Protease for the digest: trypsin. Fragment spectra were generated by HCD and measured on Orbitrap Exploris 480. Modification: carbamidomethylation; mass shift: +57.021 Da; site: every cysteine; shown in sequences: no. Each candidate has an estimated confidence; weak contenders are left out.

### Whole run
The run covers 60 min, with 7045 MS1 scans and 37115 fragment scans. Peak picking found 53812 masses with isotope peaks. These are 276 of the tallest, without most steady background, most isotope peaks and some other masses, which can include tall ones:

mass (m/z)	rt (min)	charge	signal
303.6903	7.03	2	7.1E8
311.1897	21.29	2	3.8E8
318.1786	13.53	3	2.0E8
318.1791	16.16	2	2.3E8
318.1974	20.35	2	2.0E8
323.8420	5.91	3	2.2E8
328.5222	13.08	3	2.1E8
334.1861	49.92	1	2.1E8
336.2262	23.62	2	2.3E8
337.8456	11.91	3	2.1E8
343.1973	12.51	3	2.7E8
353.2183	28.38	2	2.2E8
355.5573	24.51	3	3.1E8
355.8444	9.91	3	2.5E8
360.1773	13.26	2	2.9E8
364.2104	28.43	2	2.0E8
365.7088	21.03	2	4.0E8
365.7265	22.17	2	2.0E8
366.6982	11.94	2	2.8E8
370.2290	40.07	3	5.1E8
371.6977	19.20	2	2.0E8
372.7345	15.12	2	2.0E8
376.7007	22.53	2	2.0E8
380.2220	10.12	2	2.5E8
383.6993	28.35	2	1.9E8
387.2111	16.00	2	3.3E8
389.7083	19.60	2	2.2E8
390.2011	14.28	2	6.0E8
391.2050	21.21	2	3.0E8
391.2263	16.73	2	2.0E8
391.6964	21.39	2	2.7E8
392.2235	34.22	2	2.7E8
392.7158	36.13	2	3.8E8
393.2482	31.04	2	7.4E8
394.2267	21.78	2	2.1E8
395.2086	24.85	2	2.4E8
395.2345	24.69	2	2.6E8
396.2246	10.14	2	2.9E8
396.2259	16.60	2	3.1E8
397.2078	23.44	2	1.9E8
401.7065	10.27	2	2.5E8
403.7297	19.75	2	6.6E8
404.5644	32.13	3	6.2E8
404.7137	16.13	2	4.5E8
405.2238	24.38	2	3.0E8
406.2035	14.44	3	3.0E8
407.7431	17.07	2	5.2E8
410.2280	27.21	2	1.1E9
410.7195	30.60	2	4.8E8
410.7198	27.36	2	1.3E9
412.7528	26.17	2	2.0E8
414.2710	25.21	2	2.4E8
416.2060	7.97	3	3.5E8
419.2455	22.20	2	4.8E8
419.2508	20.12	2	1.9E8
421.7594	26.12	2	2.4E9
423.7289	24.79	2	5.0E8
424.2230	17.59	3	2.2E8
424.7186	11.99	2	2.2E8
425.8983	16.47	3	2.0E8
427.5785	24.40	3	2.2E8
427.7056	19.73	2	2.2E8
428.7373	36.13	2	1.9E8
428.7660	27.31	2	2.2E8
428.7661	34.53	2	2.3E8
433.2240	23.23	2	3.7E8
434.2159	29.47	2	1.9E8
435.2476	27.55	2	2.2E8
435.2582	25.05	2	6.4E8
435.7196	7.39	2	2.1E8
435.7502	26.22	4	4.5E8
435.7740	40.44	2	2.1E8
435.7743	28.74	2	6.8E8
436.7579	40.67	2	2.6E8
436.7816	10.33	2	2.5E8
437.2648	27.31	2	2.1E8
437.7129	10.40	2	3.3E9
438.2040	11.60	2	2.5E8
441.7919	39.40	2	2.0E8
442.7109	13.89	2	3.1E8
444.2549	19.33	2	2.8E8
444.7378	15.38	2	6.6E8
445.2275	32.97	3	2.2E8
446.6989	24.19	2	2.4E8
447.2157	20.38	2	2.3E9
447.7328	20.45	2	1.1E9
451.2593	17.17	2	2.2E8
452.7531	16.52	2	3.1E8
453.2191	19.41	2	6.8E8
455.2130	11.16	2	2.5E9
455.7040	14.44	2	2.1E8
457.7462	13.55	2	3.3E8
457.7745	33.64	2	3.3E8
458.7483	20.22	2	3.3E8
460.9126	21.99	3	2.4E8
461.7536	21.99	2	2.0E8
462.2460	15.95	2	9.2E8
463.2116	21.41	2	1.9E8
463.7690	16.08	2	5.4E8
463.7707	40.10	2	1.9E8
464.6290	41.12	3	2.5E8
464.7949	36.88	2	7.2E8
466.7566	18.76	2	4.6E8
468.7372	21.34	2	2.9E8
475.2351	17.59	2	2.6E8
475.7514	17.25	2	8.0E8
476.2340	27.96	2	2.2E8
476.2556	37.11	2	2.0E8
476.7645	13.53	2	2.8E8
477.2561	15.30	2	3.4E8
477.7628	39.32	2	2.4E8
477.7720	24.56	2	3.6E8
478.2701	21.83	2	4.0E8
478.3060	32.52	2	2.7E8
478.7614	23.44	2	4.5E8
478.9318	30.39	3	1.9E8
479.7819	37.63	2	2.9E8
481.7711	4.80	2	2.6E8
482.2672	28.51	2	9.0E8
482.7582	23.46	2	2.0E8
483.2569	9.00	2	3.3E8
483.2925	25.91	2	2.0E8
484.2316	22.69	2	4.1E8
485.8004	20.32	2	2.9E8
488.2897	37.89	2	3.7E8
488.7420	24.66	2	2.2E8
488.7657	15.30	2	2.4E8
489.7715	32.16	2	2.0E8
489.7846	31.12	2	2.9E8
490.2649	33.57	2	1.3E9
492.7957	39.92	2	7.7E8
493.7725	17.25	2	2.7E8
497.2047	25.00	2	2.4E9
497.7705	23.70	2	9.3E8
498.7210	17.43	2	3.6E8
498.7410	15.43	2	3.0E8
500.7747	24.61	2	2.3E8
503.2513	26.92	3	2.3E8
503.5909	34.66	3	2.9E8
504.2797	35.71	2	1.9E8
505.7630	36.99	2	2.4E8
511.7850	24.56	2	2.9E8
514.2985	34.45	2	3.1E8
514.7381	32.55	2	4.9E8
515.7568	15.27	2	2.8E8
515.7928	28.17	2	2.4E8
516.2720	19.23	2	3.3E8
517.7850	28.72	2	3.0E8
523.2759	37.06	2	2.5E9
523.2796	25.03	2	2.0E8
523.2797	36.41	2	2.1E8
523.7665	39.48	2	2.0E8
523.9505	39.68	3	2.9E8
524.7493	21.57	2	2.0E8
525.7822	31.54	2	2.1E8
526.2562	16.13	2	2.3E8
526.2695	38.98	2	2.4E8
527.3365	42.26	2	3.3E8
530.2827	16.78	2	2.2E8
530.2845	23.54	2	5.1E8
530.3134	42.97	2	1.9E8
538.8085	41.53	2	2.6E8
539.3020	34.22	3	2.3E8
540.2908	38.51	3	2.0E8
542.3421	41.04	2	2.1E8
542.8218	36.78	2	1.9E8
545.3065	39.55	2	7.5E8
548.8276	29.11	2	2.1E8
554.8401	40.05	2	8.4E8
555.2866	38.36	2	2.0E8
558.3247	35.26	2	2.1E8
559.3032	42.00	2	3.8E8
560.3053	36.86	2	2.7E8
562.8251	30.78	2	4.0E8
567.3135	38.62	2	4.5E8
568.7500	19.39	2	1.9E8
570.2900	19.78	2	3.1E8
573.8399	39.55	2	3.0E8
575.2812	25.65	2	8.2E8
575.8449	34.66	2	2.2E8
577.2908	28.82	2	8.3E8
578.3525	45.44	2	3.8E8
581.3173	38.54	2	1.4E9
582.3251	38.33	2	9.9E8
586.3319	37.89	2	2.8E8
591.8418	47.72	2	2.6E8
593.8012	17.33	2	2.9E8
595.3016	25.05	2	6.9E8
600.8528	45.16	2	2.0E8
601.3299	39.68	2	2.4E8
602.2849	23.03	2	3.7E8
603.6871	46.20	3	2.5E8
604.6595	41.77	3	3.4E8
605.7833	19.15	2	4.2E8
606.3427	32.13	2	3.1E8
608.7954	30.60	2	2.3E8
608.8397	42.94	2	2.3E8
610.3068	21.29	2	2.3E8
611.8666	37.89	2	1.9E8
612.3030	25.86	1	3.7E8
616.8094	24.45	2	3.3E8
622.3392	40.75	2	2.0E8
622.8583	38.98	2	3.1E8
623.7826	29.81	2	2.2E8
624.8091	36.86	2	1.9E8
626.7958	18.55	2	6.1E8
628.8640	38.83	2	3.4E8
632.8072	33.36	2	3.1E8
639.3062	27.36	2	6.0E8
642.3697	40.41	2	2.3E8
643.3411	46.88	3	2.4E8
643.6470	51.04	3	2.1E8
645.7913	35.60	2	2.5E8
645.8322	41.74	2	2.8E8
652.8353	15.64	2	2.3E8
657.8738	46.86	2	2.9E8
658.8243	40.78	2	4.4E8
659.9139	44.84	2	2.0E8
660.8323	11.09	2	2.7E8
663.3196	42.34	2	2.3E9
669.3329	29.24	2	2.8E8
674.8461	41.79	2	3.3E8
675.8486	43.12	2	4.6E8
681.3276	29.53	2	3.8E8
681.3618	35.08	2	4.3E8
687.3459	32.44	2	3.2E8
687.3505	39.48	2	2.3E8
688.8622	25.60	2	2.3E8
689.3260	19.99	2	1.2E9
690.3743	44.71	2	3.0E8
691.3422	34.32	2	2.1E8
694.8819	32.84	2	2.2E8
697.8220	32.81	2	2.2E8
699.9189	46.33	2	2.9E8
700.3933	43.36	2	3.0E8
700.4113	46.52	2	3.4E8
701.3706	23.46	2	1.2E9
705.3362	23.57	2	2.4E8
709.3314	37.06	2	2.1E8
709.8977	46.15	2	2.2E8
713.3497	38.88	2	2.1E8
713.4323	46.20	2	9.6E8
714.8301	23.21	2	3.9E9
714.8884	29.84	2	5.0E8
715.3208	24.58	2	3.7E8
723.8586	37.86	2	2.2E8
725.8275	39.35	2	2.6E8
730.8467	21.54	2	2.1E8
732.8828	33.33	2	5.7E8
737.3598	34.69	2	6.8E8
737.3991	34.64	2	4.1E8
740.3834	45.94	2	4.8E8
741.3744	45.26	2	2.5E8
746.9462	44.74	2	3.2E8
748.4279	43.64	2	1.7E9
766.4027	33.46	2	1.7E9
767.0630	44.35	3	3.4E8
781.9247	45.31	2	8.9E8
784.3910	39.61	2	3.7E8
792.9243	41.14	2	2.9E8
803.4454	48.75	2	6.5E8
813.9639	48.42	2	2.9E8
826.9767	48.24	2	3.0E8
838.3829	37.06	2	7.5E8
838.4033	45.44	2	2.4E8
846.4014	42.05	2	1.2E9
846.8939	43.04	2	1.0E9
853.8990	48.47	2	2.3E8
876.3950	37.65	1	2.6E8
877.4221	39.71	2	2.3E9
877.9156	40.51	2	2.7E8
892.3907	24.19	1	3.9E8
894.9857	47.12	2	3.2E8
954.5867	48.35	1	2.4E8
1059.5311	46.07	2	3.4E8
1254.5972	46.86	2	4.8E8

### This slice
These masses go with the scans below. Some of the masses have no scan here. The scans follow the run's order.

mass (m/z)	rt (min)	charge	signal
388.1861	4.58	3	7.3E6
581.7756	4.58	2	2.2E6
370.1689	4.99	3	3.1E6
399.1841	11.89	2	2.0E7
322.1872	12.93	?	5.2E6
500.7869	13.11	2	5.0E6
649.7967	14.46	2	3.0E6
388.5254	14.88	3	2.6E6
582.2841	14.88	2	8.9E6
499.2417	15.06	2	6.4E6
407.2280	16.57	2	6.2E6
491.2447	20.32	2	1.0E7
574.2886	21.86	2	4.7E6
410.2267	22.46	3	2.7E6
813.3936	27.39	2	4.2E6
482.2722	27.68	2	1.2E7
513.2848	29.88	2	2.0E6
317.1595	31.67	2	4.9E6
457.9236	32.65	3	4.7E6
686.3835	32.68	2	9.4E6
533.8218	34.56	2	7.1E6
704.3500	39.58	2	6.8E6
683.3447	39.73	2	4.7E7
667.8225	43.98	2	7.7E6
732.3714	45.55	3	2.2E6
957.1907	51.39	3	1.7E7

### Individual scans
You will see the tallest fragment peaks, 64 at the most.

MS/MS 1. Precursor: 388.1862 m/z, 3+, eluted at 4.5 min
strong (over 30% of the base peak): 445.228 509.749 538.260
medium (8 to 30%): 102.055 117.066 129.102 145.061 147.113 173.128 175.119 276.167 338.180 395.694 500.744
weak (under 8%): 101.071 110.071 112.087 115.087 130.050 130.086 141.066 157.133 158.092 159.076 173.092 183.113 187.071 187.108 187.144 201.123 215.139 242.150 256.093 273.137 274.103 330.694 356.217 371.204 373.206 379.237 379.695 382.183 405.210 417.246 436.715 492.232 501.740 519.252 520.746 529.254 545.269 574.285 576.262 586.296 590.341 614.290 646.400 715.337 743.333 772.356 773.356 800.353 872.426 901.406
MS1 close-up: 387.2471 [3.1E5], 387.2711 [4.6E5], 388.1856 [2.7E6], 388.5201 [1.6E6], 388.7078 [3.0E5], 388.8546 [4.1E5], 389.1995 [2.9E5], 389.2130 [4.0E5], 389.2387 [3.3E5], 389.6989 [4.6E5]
Sequences that fit:
- SGEVDRNETR - secure
Ions assigned:
- E immonium, 102.06
- R-NH3 immonium, 112.09
- a2, 117.07
- b2, 145.06
- y1-NH3, 158.09
- GE-CO internal, 159.08
- y1, 175.12
- GE internal, 187.07
- b3-H2O, 256.09
- b3, 274.10
- y2, 276.17
- y5++, 338.18
- VDR internal, 371.20
- prec-H2O+++, 382.18
- y6++, 395.69
- y3, 405.21
- y7-NH3++, 436.72
- y7++, 445.23
- y8-H2O++, 500.74
- y8++, 509.75
- y4, 519.25
- y9-H2O++, 529.25
- y9++, 538.26
- y6-NH3, 773.36
- y7-NH3, 872.43

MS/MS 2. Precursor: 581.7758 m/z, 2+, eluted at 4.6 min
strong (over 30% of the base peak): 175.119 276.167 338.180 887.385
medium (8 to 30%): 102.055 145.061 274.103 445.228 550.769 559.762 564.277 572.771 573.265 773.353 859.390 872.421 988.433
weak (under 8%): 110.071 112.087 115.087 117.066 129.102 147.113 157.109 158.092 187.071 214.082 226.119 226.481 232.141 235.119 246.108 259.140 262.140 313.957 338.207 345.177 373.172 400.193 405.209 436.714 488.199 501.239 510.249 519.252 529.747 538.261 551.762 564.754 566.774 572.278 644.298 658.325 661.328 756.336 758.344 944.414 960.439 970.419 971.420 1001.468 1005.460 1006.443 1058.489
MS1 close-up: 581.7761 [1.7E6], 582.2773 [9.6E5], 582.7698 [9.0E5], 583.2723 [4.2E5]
Same neutral mass as scan 1, in a different charge state and at about the same time. Shared peaks include scan 1's b3, y1, y2, y3, y4, y5++, y7++ and y9++.
Sequences that fit:
- SGEVDRNETR - secure
Ions assigned:
- E immonium, 102.06
- R-NH3 immonium, 112.09
- a2, 117.07
- b2, 145.06
- y1-H2O, 157.11
- y1-NH3, 158.09
- y1, 175.12
- GE internal, 187.07
- a3, 246.11
- y2-NH3, 259.14
- b3, 274.10
- y2, 276.17
- y5++, 338.18
- a4, 345.18
- b4, 373.17
- RNE internal, 400.19
- y3, 405.21
- y7-NH3++, 436.71
- y7++, 445.23
- b5, 488.20
- y4-H2O, 501.24
- y4, 519.25
- y9-NH3++, 529.75
- y9++, 538.26
- prec-H2O++, 572.77
- prec-NH3++, 573.27
- b6, 644.30
- y5-NH3, 658.33
- b7, 758.34
- y6-NH3, 773.35
- a8, 859.39
- y7-NH3, 872.42
- b8, 887.39
- a9, 960.44
- b9-H2O, 970.42
- b9-H2O isotope, 971.42
- b9, 988.43
- y8-NH3, 1001.47
- y9-NH3, 1058.49

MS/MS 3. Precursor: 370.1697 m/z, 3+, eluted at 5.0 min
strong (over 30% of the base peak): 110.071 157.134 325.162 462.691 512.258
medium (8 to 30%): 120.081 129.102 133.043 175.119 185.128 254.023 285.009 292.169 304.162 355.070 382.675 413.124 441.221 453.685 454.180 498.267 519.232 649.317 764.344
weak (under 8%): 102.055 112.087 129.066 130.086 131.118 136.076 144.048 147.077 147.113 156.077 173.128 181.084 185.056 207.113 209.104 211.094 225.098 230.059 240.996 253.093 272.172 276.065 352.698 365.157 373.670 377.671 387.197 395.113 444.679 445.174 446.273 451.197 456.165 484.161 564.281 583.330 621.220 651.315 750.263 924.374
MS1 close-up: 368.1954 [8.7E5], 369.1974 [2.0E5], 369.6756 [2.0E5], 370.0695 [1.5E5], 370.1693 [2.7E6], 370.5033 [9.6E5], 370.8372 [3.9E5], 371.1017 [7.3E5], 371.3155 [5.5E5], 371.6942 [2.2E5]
Sequences that fit:
- AICDHAHER - secure
Ions assigned:
- E immonium, 102.06
- H immonium, 110.07
- R-NH3 immonium, 112.09
- C(cam) immonium, 133.04
- a2, 157.13
- y1, 175.12
- b2, 185.13
- HA internal, 209.10
- DH-CO internal, 225.10
- DH internal, 253.09
- CD internal, 276.07
- y2, 304.16
- y5++, 325.16
- y6-H2O++, 373.67
- y6++, 382.68
- CDH internal, 413.12
- y3, 441.22
- y7-H2O++, 453.69
- y7-NH3++, 454.18
- y7++, 462.69
- CDHA internal, 484.16
- y4, 512.26
- y8++, 519.23
- y5, 649.32
- y6, 764.34
- y7, 924.37

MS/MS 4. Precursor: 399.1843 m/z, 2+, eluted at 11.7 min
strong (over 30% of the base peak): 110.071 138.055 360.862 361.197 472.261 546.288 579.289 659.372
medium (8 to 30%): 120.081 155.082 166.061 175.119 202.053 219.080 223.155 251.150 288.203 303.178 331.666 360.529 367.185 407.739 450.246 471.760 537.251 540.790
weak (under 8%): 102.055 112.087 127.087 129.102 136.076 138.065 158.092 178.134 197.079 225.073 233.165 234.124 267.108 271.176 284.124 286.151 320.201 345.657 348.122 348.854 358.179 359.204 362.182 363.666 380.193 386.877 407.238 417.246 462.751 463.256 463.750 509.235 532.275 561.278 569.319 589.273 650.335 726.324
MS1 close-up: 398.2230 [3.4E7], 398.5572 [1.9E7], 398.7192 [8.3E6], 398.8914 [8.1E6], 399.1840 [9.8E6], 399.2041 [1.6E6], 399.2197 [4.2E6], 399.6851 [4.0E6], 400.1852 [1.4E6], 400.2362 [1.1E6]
Sequences that fit:
- AM[Oxidation]EFGAR - secure
Ions assigned:
- E immonium, 102.06
- R-NH3 immonium, 112.09
- F immonium, 120.08
- b2-CH4SO, 155.08
- y1-NH3, 158.09
- y1, 175.12
- b2, 219.08
- b3-CH4SO, 284.12
- y3-NH3, 286.15
- y3, 303.18
- y6-CH4SO++, 331.67
- b3, 348.12
- y6++, 363.67
- prec-CH4SO++, 367.19
- y4, 450.25
- y5-H2O, 561.28
- y5, 579.29
- y6, 726.32

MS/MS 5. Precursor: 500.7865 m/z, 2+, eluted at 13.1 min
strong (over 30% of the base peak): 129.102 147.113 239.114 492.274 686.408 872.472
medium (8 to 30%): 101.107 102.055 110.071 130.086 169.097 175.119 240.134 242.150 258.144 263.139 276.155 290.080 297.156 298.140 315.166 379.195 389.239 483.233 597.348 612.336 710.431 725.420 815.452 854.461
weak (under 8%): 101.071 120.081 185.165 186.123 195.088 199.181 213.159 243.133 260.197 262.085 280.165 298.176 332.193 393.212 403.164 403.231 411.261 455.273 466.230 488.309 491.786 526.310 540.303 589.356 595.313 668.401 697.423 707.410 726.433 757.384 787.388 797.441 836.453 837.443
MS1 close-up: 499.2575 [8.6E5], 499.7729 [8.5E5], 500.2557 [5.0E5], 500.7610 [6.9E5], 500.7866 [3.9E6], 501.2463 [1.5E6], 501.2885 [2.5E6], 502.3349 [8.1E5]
Sequences that fit:
- KGEPTVLEK - secure
Ions assigned:
- a1, 101.11
- E immonium, 102.06
- y1-H2O, 129.10
- y1-NH3, 130.09
- y1, 147.11
- b2-NH3, 169.10
- VL-CO internal, 185.17
- b2, 186.12
- VL internal, 213.16
- LE internal, 243.13
- y2-H2O, 258.14
- y2, 276.16
- PTV-H2O internal, 280.17
- b3-H2O, 297.16
- b3-NH3, 298.14
- PTV internal, 298.18
- b3, 315.17
- y3, 389.24
- PTVL internal, 411.26
- y4, 488.31
- prec-H2O++, 491.79
- prec-NH3++, 492.27
- PTVLE internal, 540.30
- y5, 589.36
- b6-NH3, 595.31
- b6, 612.34
- y6-H2O, 668.40
- y6, 686.41
- a7, 697.42
- b7-H2O, 707.41
- b7, 725.42
- y7-H2O, 797.44
- y7, 815.45
- b8-H2O, 836.45
- b8-NH3, 837.44
- b8, 854.46
- y8, 872.47

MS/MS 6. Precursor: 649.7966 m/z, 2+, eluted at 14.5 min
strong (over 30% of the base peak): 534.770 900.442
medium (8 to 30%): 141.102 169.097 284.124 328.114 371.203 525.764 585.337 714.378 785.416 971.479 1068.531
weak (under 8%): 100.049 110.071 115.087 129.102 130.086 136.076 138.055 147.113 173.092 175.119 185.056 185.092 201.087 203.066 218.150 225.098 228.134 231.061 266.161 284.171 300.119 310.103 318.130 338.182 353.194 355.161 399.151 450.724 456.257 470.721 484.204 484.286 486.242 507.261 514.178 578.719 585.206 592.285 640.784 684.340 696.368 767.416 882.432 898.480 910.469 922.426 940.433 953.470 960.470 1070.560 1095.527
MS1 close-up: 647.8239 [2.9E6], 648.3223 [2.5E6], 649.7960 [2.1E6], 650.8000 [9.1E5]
Sequences that fit:
- DDPADAETISHK - secure
Ions assigned:
- H immonium, 110.07
- y1-H2O, 129.10
- y1-NH3, 130.09
- PA-CO internal, 141.10
- y1, 147.11
- PA internal, 169.10
- AE-CO internal, 173.09
- AE internal, 201.09
- a2, 203.07
- SH internal, 225.10
- b2, 231.06
- y2-H2O, 266.16
- DPA internal, 284.12
- y2, 284.17
- a3, 300.12
- b3-H2O, 310.10
- b3, 328.11
- ISH internal, 338.18
- y3-H2O, 353.19
- PADA internal, 355.16
- y3, 371.20
- b4, 399.15
- y8++, 450.72
- PADAE internal, 484.20
- y4, 484.29
- y9++, 486.24
- b5, 514.18
- y10-H2O++, 525.76
- y10++, 534.77
- y5, 585.34
- y11++, 592.29
- y6-H2O, 696.37
- y6, 714.38
- y7, 785.42
- y8-H2O, 882.43
- y8, 900.44
- y9-H2O, 953.47
- y9, 971.48
- y10, 1068.53

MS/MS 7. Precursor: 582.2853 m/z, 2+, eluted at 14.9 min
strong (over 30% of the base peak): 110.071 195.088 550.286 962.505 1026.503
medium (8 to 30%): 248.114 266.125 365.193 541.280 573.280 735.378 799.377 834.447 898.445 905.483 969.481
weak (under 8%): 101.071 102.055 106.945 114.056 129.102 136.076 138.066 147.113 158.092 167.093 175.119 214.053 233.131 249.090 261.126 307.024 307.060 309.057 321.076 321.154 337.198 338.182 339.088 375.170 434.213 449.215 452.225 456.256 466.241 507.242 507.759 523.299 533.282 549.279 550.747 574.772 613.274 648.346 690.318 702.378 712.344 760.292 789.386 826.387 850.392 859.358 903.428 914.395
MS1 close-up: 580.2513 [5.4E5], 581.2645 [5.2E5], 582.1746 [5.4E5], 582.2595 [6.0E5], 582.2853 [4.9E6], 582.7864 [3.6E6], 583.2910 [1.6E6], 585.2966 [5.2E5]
Sequences that fit:
- HGAVSVM[Oxidation]QYR - secure
Ions assigned:
- Q immonium, 101.07
- H immonium, 110.07
- Y immonium, 136.08
- y1-NH3, 158.09
- a2, 167.09
- y1, 175.12
- b2, 195.09
- b3-H2O, 248.11
- b3, 266.13
- y2-NH3, 321.15
- a4, 337.20
- y2, 338.18
- b4, 365.19
- VM[Oxidation]Q internal, 375.17
- b5-H2O, 434.21
- y3-NH3, 449.22
- b5, 452.23
- y3, 466.24
- b6-H2O, 533.28
- y4-CH4SO, 549.28
- prec-CH4SO++, 550.29
- prec-H2O++, 573.28
- y4, 613.27
- y5-CH4SO, 648.35
- y5, 712.34
- y6-CH4SO, 735.38
- y6, 799.38
- b8, 826.39
- y7-CH4SO, 834.45
- y7, 898.45
- y8-CH4SO, 905.48
- y9-CH4SO, 962.51
- y8, 969.48
- y9, 1026.50

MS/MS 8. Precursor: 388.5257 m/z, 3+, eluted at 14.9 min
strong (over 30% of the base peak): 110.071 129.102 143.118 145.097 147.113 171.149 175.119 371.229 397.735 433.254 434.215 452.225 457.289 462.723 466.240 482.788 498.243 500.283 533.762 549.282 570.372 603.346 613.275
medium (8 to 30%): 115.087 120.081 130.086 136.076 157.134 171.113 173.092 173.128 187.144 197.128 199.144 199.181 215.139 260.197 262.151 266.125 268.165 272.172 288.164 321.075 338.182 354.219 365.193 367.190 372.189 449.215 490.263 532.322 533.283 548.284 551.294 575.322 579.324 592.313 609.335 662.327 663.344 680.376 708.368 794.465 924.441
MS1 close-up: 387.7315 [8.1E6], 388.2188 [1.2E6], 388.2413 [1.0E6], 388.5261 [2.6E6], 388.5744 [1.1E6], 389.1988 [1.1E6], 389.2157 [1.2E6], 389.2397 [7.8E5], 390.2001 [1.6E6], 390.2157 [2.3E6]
The same neutral mass as scan 7, in a different charge state and at about the same time. The peaks in common include scan 7's b3, b4, b5, y1, y2, y3 and y4.
Sequences that fit:
- HGAVSVM[Oxidation]QYR - secure
Ions assigned:
- H immonium, 110.07
- Y immonium, 136.08
- y1, 175.12
- b3, 266.13
- y2, 338.18
- b4, 365.19
- prec-CH4SO+++, 367.19
- b5-H2O, 434.22
- y3-NH3, 449.22
- b5, 452.23
- y3, 466.24
- b6-H2O, 533.28
- y4-CH4SO, 549.28
- b6, 551.29
- y4, 613.28

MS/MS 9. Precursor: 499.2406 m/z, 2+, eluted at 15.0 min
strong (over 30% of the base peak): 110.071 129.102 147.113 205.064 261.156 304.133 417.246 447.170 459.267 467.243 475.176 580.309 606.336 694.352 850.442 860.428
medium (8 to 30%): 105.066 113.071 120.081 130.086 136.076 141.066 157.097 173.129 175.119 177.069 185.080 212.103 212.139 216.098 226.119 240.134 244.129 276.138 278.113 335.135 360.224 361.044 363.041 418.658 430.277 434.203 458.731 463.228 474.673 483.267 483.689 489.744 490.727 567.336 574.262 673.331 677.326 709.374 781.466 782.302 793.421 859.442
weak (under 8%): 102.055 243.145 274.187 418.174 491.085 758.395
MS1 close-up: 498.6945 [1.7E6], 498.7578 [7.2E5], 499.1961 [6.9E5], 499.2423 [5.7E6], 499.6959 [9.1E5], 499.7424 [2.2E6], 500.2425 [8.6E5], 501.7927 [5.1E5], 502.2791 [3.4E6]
Sequences that fit:
- M[Oxidation]GVNYGVNK - secure
Ions assigned:
- y1-H2O, 129.10
- y1-NH3, 130.09
- Y immonium, 136.08
- b2-CH4SO, 141.07
- y1, 147.11
- a2, 177.07
- b2, 205.06
- b3-CH4SO, 240.13
- y2-H2O, 243.15
- y2-NH3, 244.13
- y2, 261.16
- a3, 276.14
- b3, 304.13
- NYG internal, 335.14
- y3, 360.22
- y4, 417.25
- b4, 418.17
- GVNY internal, 434.20
- prec-CH4SO++, 467.24
- prec-NH3++, 490.73
- b6-CH4SO, 574.26
- y5, 580.31
- b7-CH4SO, 673.33
- y6-NH3, 677.33
- y6, 694.35
- y7, 793.42
- y8, 850.44

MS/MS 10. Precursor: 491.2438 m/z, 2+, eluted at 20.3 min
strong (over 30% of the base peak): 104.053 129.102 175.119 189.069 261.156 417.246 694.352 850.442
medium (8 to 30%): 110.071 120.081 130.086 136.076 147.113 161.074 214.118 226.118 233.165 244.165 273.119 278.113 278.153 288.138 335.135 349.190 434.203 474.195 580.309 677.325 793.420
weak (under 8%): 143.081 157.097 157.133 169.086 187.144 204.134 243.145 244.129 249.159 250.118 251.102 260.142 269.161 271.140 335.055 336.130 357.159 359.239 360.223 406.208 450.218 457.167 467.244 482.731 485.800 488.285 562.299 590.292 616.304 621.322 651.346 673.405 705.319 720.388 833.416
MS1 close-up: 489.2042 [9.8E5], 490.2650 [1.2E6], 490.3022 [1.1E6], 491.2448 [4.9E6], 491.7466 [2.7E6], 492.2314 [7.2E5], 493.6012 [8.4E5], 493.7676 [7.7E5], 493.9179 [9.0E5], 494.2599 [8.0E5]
Against scan 9, this peptide measures about 15.99 Da lighter. Shared peaks include that scan's y1, y2, y3, y4, y5, y6, y7 and y8. Shifted by that mass: scan 9's b2 to 189.07, b3 to 288.14.
Sequences that fit:
- MGVNYGVNK - secure
Ions assigned:
- M immonium, 104.05
- y1-H2O, 129.10
- y1-NH3, 130.09
- Y immonium, 136.08
- y1, 147.11
- GV internal, 157.10
- a2, 161.07
- b2, 189.07
- VN internal, 214.12
- y2-H2O, 243.15
- y2-NH3, 244.13
- NY-CO internal, 250.12
- a3, 260.14
- y2, 261.16
- GVN internal, 271.14
- NY internal, 278.11
- b3, 288.14
- NYG internal, 335.14
- y3, 360.22
- y4, 417.25
- GVNY internal, 434.20
- prec-NH3++, 482.73
- y5, 580.31
- y6-NH3, 677.33
- y6, 694.35
- y7, 793.42
- y8-NH3, 833.42
- y8, 850.44

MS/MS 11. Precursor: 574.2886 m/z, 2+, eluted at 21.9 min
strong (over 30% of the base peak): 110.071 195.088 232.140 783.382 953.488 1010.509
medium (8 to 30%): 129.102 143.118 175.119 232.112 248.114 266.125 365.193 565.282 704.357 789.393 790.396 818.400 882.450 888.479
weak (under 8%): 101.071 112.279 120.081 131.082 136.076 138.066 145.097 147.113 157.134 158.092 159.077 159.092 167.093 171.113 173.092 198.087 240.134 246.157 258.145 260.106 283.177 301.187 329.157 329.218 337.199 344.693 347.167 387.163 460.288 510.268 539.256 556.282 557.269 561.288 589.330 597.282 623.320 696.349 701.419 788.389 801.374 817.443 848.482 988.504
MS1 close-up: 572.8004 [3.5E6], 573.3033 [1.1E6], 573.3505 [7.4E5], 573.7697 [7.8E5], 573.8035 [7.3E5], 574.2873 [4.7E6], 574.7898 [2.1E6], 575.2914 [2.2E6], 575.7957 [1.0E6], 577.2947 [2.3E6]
Relative to scan 8, this peptide measures about 15.99 Da lighter. The peaks in common include that scan's b3, b4 and y1. Shifted by that mass: that scan's y4 to 597.28.
Sequences that fit:
- HGAVSVMQYR - secure
Ions assigned:
- Q immonium, 101.07
- H immonium, 110.07
- Y immonium, 136.08
- AV-CO internal, 143.12
- y1-NH3, 158.09
- a2, 167.09
- AV internal, 171.11
- y1, 175.12
- b2, 195.09
- MQ-CO internal, 232.11
- AVS-H2O internal, 240.13
- b3-H2O, 248.11
- AVS internal, 258.15
- MQ internal, 260.11
- b3, 266.13
- a4, 337.20
- b4, 365.19
- prec-H2O++, 565.28
- y4, 597.28
- y5, 696.35
- y6, 783.38
- y7, 882.45
- y8, 953.49
- y9, 1010.51

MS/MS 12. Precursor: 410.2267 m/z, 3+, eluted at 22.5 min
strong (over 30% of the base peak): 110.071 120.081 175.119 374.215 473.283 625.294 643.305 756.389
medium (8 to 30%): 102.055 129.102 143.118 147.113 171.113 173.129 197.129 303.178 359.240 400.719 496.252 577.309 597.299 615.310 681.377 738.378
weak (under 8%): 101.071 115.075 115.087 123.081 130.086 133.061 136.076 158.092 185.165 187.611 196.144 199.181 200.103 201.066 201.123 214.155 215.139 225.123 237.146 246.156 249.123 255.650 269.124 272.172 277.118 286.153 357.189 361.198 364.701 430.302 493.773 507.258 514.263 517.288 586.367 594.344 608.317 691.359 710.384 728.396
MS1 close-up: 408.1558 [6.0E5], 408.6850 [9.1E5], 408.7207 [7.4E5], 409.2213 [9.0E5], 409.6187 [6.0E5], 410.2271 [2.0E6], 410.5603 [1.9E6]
Sequences that fit:
- EIRDELVAQR - secure
Ions assigned:
- Q immonium, 101.07
- a1, 102.06
- VA-CO internal, 143.12
- y1-NH3, 158.09
- VA internal, 171.11
- y1, 175.12
- y3++, 187.61
- AQ internal, 200.10
- a2, 215.14
- b2-H2O, 225.12
- y4++, 237.15
- b4-NH3++, 249.12
- y2-NH3, 286.15
- y2, 303.18
- y3-NH3, 357.19
- y3, 374.22
- y4, 473.28
- y8++, 493.77
- b4-H2O, 496.25
- b4, 514.26
- y5, 586.37
- a5, 615.31
- b5-H2O, 625.29
- b5, 643.31
- a6, 728.40
- b6-H2O, 738.38
- b6, 756.39

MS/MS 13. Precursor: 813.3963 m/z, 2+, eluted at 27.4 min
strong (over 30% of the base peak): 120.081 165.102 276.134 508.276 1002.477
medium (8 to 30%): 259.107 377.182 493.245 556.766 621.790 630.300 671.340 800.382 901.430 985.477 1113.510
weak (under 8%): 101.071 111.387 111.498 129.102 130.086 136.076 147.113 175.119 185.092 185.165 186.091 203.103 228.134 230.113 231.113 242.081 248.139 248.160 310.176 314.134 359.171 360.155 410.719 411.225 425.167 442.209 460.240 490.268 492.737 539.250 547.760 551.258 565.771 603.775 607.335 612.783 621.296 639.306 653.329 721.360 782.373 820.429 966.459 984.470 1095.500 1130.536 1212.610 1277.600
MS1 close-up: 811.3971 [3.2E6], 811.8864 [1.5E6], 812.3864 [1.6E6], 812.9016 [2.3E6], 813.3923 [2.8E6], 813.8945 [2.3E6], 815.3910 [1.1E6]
Sequences that fit:
- YGKFQTTEYPTYK - secure
Ions assigned:
- Q immonium, 101.07
- F immonium, 120.08
- y1-H2O, 129.10
- y1-NH3, 130.09
- Y immonium, 136.08
- y1, 147.11
- TT-H2O internal, 185.09
- TT internal, 203.10
- QT internal, 230.11
- FQ-CO internal, 248.14
- FQ internal, 276.13
- y2, 310.18
- FQT-H2O internal, 359.17
- FQT internal, 377.18
- y3, 411.23
- y7-H2O++, 442.21
- y4-H2O, 490.27
- y8-H2O++, 492.74
- y4, 508.28
- y9-H2O++, 556.77
- y9++, 565.77
- y10-H2O++, 630.30
- y10++, 639.31
- y5-H2O, 653.33
- y5, 671.34
- y6-H2O, 782.37
- y6, 800.38
- y7, 901.43
- y8-H2O, 984.47
- y8, 1002.48
- y9-NH3, 1113.51
- y9, 1130.54
- y10, 1277.60

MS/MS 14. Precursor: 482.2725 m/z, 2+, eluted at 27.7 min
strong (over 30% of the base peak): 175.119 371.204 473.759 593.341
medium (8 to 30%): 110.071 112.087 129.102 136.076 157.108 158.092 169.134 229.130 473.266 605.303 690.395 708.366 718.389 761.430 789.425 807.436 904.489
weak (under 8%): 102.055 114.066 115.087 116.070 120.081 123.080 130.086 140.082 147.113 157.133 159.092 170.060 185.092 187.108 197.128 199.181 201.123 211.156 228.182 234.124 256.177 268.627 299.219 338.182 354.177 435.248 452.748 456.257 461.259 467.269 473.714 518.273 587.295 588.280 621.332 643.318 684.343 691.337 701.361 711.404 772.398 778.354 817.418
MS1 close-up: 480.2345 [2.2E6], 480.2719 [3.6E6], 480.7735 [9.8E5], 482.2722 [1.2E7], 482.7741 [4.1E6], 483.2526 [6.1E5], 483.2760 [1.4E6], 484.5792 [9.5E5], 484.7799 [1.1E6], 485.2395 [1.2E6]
Sequences that fit:
- RVDFSLAR - secure
Ions assigned:
- R-NH3 immonium, 112.09
- F immonium, 120.08
- y1-H2O, 157.11
- y1-NH3, 158.09
- y1, 175.12
- SL internal, 201.12
- a2, 228.18
- y2-NH3, 229.13
- b2, 256.18
- b3-NH3, 354.18
- b3, 371.20
- prec-H2O++, 473.27
- prec-NH3++, 473.76
- b4, 518.27
- b5-H2O, 587.30
- b5-NH3, 588.28
- y5, 593.34
- b5, 605.30
- a6, 690.40
- y6-NH3, 691.34
- b6-NH3, 701.36
- y6, 708.37
- b6, 718.39
- a7, 761.43
- b7-NH3, 772.40
- b7, 789.43
- y7, 807.44

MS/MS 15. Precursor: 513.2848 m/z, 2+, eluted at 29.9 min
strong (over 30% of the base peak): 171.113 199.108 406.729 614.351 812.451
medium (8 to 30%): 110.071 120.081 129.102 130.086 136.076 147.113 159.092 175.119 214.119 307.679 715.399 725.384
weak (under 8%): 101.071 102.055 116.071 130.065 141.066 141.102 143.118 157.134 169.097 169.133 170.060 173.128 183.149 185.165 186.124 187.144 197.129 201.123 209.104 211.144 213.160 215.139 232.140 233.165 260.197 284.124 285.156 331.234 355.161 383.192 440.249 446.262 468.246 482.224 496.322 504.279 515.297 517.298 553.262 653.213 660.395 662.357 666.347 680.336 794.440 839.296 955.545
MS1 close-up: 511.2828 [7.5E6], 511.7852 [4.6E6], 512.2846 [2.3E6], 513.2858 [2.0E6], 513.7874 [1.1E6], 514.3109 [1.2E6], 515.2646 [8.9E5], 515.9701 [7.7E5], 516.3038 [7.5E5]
Sequences that fit:
- GGVPTPADALK - secure
Ions assigned:
- y1-H2O, 129.10
- y1-NH3, 130.09
- PA-CO internal, 141.10
- y1, 147.11
- PA internal, 169.10
- VP-CO internal, 169.13
- PT-CO internal, 171.11
- a3, 186.12
- VP internal, 197.13
- PT internal, 199.11
- b3, 214.12
- y2, 260.20
- PAD internal, 284.12
- y6++, 307.68
- y3, 331.23
- PADA internal, 355.16
- y8++, 406.73
- y4, 446.26
- PADAL internal, 468.25
- PTPAD internal, 482.22
- prec-H2O++, 504.28
- y5, 517.30
- PTPADA internal, 553.26
- y6, 614.35
- y7, 715.40
- y8-H2O, 794.44
- y8, 812.45

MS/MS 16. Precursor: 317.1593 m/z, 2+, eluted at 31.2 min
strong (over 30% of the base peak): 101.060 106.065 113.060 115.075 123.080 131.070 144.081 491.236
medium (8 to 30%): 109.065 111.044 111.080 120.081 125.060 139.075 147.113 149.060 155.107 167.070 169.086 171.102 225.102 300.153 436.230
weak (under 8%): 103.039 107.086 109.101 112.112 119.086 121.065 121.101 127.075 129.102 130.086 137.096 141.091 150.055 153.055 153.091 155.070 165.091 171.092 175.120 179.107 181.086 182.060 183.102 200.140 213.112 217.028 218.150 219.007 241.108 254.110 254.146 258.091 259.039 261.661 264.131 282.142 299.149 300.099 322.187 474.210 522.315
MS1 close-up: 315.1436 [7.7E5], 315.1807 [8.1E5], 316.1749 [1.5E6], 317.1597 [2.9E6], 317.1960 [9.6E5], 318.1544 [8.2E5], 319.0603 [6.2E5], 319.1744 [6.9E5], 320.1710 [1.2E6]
Sequences that fit: no peptide assigned

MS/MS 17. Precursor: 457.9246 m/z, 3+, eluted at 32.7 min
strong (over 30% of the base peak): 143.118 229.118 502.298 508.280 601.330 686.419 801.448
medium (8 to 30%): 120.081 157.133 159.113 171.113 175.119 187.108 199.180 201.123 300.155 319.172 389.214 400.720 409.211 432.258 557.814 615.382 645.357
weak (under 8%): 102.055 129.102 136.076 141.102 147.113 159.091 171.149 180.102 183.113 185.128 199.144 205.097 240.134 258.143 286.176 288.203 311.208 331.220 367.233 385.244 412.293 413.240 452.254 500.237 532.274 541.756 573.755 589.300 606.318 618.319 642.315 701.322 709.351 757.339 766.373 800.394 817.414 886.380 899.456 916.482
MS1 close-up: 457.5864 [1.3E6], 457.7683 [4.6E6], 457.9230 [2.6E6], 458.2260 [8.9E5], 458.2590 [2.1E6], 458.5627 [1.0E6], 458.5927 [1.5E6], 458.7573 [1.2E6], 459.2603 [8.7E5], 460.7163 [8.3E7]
Sequences that fit:
- GLSVVVVEEERR - secure
Ions assigned:
- E immonium, 102.06
- a2, 143.12
- SV-CO internal, 159.11
- b2, 171.11
- VV-CO internal, 171.15
- y1, 175.12
- LS-H2O internal, 183.11
- SV internal, 187.11
- VV internal, 199.14
- LS internal, 201.12
- VE internal, 229.12
- b3-H2O, 240.13
- b3, 258.14
- SVV internal, 286.18
- y2, 331.22
- SVVV internal, 385.24
- y6++, 409.21
- y8++, 508.28
- y9++, 557.81
- y4, 589.30
- y10++, 601.33
- y5-NH3, 701.32
- y6-NH3, 800.39
- y6, 817.41
- y7-NH3, 899.46
- y7, 916.48

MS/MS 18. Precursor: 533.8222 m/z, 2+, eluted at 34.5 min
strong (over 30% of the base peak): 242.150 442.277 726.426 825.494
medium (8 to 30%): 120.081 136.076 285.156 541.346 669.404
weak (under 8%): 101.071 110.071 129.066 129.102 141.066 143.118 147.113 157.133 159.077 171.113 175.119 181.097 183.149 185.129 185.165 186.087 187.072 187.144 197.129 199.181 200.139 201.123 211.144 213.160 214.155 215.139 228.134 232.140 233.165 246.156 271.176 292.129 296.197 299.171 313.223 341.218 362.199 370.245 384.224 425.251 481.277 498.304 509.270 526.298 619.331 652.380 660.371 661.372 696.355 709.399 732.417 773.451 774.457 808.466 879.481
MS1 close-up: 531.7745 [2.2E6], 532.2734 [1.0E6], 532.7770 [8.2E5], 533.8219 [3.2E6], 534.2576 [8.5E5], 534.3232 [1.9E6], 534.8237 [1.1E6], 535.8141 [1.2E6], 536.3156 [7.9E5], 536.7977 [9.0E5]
Sequences that fit:
- AGIVGQVPLGR - secure
Ions assigned:
- a2, 101.07
- b2, 129.07
- GI-CO internal, 143.12
- GI internal, 171.11
- y1, 175.12
- PL-CO internal, 183.15
- IV-CO internal, 185.17
- GQ internal, 186.09
- VP internal, 197.13
- QV-CO internal, 200.14
- PL internal, 211.14
- IV internal, 213.16
- a3, 214.16
- QV internal, 228.13
- y2, 232.14
- b3, 242.15
- y5++, 271.18
- VGQ internal, 285.16
- a4, 313.22
- b4, 341.22
- VGQV internal, 384.22
- y4-NH3, 425.25
- y4, 442.28
- y10++, 498.30
- b6-NH3, 509.27
- b6, 526.30
- y5, 541.35
- y6-NH3, 652.38
- y6, 669.40
- y7-NH3, 709.40
- y7, 726.43
- y8-NH3, 808.47
- y8, 825.49

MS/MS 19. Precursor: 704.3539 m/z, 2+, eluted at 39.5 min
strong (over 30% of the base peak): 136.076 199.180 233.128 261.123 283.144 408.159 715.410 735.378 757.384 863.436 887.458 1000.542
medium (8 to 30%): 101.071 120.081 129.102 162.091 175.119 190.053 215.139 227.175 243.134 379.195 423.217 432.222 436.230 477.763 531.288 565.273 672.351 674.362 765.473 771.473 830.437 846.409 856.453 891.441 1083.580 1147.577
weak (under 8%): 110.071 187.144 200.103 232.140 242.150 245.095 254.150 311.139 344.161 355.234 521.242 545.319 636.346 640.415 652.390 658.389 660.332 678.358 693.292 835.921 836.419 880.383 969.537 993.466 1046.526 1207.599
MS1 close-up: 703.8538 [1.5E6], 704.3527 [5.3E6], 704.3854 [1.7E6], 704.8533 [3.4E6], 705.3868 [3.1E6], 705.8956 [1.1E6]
Sequences that fit:
- [Delta:H(2)C(2)]-YAM[Oxidation]IGDPTGALTR - favoured
Ions assigned:
- Y immonium, 136.08
- a1, 162.09
- y1, 175.12
- LT-CO internal, 187.14
- LT internal, 215.14
- a2, 233.13
- GAL internal, 242.15
- b2, 261.12
- b3-CH4SO, 344.16
- b3, 408.16
- b4, 521.24
- prec-CH4SO++, 672.35
- b6, 693.29
- y7, 715.41
- y8, 830.44
- y9, 887.46
- y10, 1000.54
- y11-CH4SO, 1083.58
- y11, 1147.58

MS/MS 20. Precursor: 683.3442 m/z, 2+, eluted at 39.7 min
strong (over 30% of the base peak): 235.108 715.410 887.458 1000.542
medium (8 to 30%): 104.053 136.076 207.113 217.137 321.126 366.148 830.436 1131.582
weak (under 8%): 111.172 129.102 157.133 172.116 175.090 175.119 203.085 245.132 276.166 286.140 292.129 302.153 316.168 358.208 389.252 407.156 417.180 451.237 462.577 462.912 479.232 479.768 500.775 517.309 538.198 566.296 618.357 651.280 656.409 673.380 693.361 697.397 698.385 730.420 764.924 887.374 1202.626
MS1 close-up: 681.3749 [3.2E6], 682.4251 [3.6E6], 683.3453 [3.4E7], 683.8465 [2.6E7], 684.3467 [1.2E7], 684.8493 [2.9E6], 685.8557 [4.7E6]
Sequences that fit:
- YAMIGDPTGALTR - secure
Ions assigned:
- M immonium, 104.05
- Y immonium, 136.08
- AM-CO internal, 175.09
- y1, 175.12
- AM internal, 203.09
- a2, 207.11
- MI-CO internal, 217.14
- b2, 235.11
- MI internal, 245.13
- y2, 276.17
- IGD internal, 286.14
- MIG internal, 302.15
- AMI internal, 316.17
- y7++, 358.21
- b3, 366.15
- y3, 389.25
- MIGD internal, 417.18
- a4, 451.24
- b4, 479.23
- y10++, 500.78
- y5, 517.31
- y11++, 566.30
- y6, 618.36
- b6, 651.28
- y7-H2O, 697.40
- y7-NH3, 698.39
- y7, 715.41
- y8, 830.44
- y9, 887.46
- y10, 1000.54
- y11, 1131.58
- y12, 1202.63

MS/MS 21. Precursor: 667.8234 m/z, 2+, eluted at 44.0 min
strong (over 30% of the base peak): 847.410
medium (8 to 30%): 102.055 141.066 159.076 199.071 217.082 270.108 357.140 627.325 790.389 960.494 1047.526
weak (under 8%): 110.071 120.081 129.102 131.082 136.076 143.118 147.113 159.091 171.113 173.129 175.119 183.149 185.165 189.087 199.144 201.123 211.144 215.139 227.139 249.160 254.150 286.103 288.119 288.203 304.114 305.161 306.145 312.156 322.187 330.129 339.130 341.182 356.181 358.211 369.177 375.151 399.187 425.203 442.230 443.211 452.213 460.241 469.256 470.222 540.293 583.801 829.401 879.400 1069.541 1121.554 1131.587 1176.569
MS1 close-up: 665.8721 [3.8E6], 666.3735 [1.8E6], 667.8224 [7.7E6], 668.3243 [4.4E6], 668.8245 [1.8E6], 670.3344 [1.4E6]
Sequences that fit:
- ASESLGYSAFFR - secure
Ions assigned:
- E immonium, 102.06
- F immonium, 120.08
- a2, 131.08
- Y immonium, 136.08
- b2-H2O, 141.07
- LG-CO internal, 143.12
- b2, 159.08
- LG internal, 171.11
- SL-CO internal, 173.13
- y1, 175.12
- SE-CO internal, 189.09
- SE-H2O internal, 199.07
- SL internal, 201.12
- SE internal, 217.08
- b3-H2O, 270.11
- SES-H2O internal, 286.10
- b3, 288.12
- SES internal, 304.11
- y2-NH3, 305.16
- SAF internal, 306.15
- y2, 322.19
- b4-H2O, 357.14
- b4, 375.15
- y3, 469.26
- b5-H2O, 470.22
- y4, 540.29
- y5, 627.33
- y6, 790.39
- y7-H2O, 829.40
- y7, 847.41
- y8, 960.49
- y9, 1047.53
- y10, 1176.57

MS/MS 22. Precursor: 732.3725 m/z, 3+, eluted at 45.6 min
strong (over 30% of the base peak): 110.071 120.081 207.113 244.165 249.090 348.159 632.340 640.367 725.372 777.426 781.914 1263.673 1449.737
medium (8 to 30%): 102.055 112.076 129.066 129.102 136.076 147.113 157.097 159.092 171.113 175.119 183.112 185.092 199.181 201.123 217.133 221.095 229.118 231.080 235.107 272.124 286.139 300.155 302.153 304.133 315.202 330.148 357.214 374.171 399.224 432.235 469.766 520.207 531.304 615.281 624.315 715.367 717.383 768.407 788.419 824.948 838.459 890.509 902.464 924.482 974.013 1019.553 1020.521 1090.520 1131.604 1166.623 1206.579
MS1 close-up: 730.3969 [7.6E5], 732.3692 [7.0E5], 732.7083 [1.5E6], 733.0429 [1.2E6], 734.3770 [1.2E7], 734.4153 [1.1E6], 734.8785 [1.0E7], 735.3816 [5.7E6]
Sequences that fit:
- M[Oxidation]TVGDIIGEPFEIHPEVAPK - secure
Ions assigned:
- E immonium, 102.06
- H immonium, 110.07
- F immonium, 120.08
- y1-H2O, 129.10
- y1, 147.11
- VG internal, 157.10
- IG internal, 171.11
- TV-H2O internal, 183.11
- b2-CH4SO, 185.09
- TV internal, 201.12
- a2, 221.10
- DI internal, 229.12
- b2-H2O, 231.08
- y2, 244.17
- b2, 249.09
- VGD internal, 272.12
- GDI internal, 286.14
- IGE internal, 300.16
- y3, 315.20
- b3-H2O, 330.15
- b3, 348.16
- EPF internal, 374.17
- GDII internal, 399.22
- b5, 520.21
- b6-H2O, 615.28
- PFEIH internal, 624.32
- y11++, 632.34
- y6, 640.37
- y13++, 725.37
- y7, 777.43
- y14++, 781.91
- y15++, 838.46
- y8, 890.51
- y17++, 924.48
- y18++, 974.01
- y9, 1019.55
- y10, 1166.62
- y11, 1263.67
- y13, 1449.74

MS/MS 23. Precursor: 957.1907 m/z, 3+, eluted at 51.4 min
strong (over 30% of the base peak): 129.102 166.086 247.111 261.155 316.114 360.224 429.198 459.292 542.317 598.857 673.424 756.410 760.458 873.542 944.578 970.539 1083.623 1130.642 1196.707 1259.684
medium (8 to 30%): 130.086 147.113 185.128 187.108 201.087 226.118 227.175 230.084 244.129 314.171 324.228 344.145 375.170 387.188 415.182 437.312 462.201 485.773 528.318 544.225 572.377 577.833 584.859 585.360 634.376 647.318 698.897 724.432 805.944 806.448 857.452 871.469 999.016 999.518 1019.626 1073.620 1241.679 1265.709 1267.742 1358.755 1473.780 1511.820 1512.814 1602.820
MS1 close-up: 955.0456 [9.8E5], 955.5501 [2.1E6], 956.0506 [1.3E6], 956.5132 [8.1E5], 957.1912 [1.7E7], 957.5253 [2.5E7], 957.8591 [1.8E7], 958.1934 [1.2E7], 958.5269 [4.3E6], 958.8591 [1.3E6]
Sequences that fit:
- VM[Oxidation]QSGKPLLIIAEDVEGEALSTLVVNK - secure
Ions assigned:
- y1-H2O, 129.10
- y1-NH3, 130.09
- y1, 147.11
- IA internal, 185.13
- AE internal, 201.09
- LL internal, 227.18
- y2-NH3, 244.13
- b2, 247.11
- y2, 261.16
- IAE internal, 314.17
- AED internal, 316.11
- PLL internal, 324.23
- EDV internal, 344.15
- y3, 360.22
- b3, 375.17
- AEDV internal, 415.18
- IAED internal, 429.20
- PLLI internal, 437.31
- y4, 459.29
- b4, 462.20
- b9++, 485.77
- b10++, 542.32
- y5, 572.38
- b11++, 598.86
- b12++, 634.38
- b6, 647.32
- y6, 673.42
- b13++, 698.90
- b14++, 756.41
- y7, 760.46
- b15++, 805.94
- b15++ isotope, 806.45
- b8, 857.45
- y8, 873.54
- y9, 944.58
- b9, 970.54
- b19++, 999.02
- b19++ isotope, 999.52
- b10-CH4SO, 1019.63
- y10, 1073.62
- b10, 1083.62
- y11, 1130.64
- b11, 1196.71
- y12-H2O, 1241.68
- y12, 1259.68
- b12, 1267.74
- y13, 1358.76
- y14, 1473.78
- b14, 1511.82
- b14 isotope, 1512.81
- y15, 1602.82

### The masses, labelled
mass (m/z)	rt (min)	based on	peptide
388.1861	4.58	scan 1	SGEVDRNETR
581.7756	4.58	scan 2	SGEVDRNETR
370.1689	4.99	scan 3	AICDHAHER
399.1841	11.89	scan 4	AM[Oxidation]EFGAR
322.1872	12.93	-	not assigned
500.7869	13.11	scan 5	KGEPTVLEK
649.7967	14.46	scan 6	DDPADAETISHK
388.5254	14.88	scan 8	HGAVSVM[Oxidation]QYR
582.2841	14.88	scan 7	HGAVSVM[Oxidation]QYR
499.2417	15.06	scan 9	M[Oxidation]GVNYGVNK
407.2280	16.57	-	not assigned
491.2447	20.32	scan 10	MGVNYGVNK
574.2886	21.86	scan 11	HGAVSVMQYR
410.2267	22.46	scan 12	EIRDELVAQR
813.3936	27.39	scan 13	YGKFQTTEYPTYK
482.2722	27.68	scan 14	RVDFSLAR
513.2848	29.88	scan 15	GGVPTPADALK
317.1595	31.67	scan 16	not assigned
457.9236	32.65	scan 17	GLSVVVVEEERR
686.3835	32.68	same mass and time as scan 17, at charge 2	GLSVVVVEEERR
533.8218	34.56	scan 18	AGIVGQVPLGR
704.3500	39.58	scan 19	[Delta:H(2)C(2)]-YAM[Oxidation]IGDPTGALTR (uncertain)
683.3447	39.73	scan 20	YAMIGDPTGALTR
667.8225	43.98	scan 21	ASESLGYSAFFR
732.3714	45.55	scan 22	M[Oxidation]TVGDIIGEPFEIHPEVAPK
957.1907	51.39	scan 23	VM[Oxidation]QSGKPLLIIAEDVEGEALSTLVVNK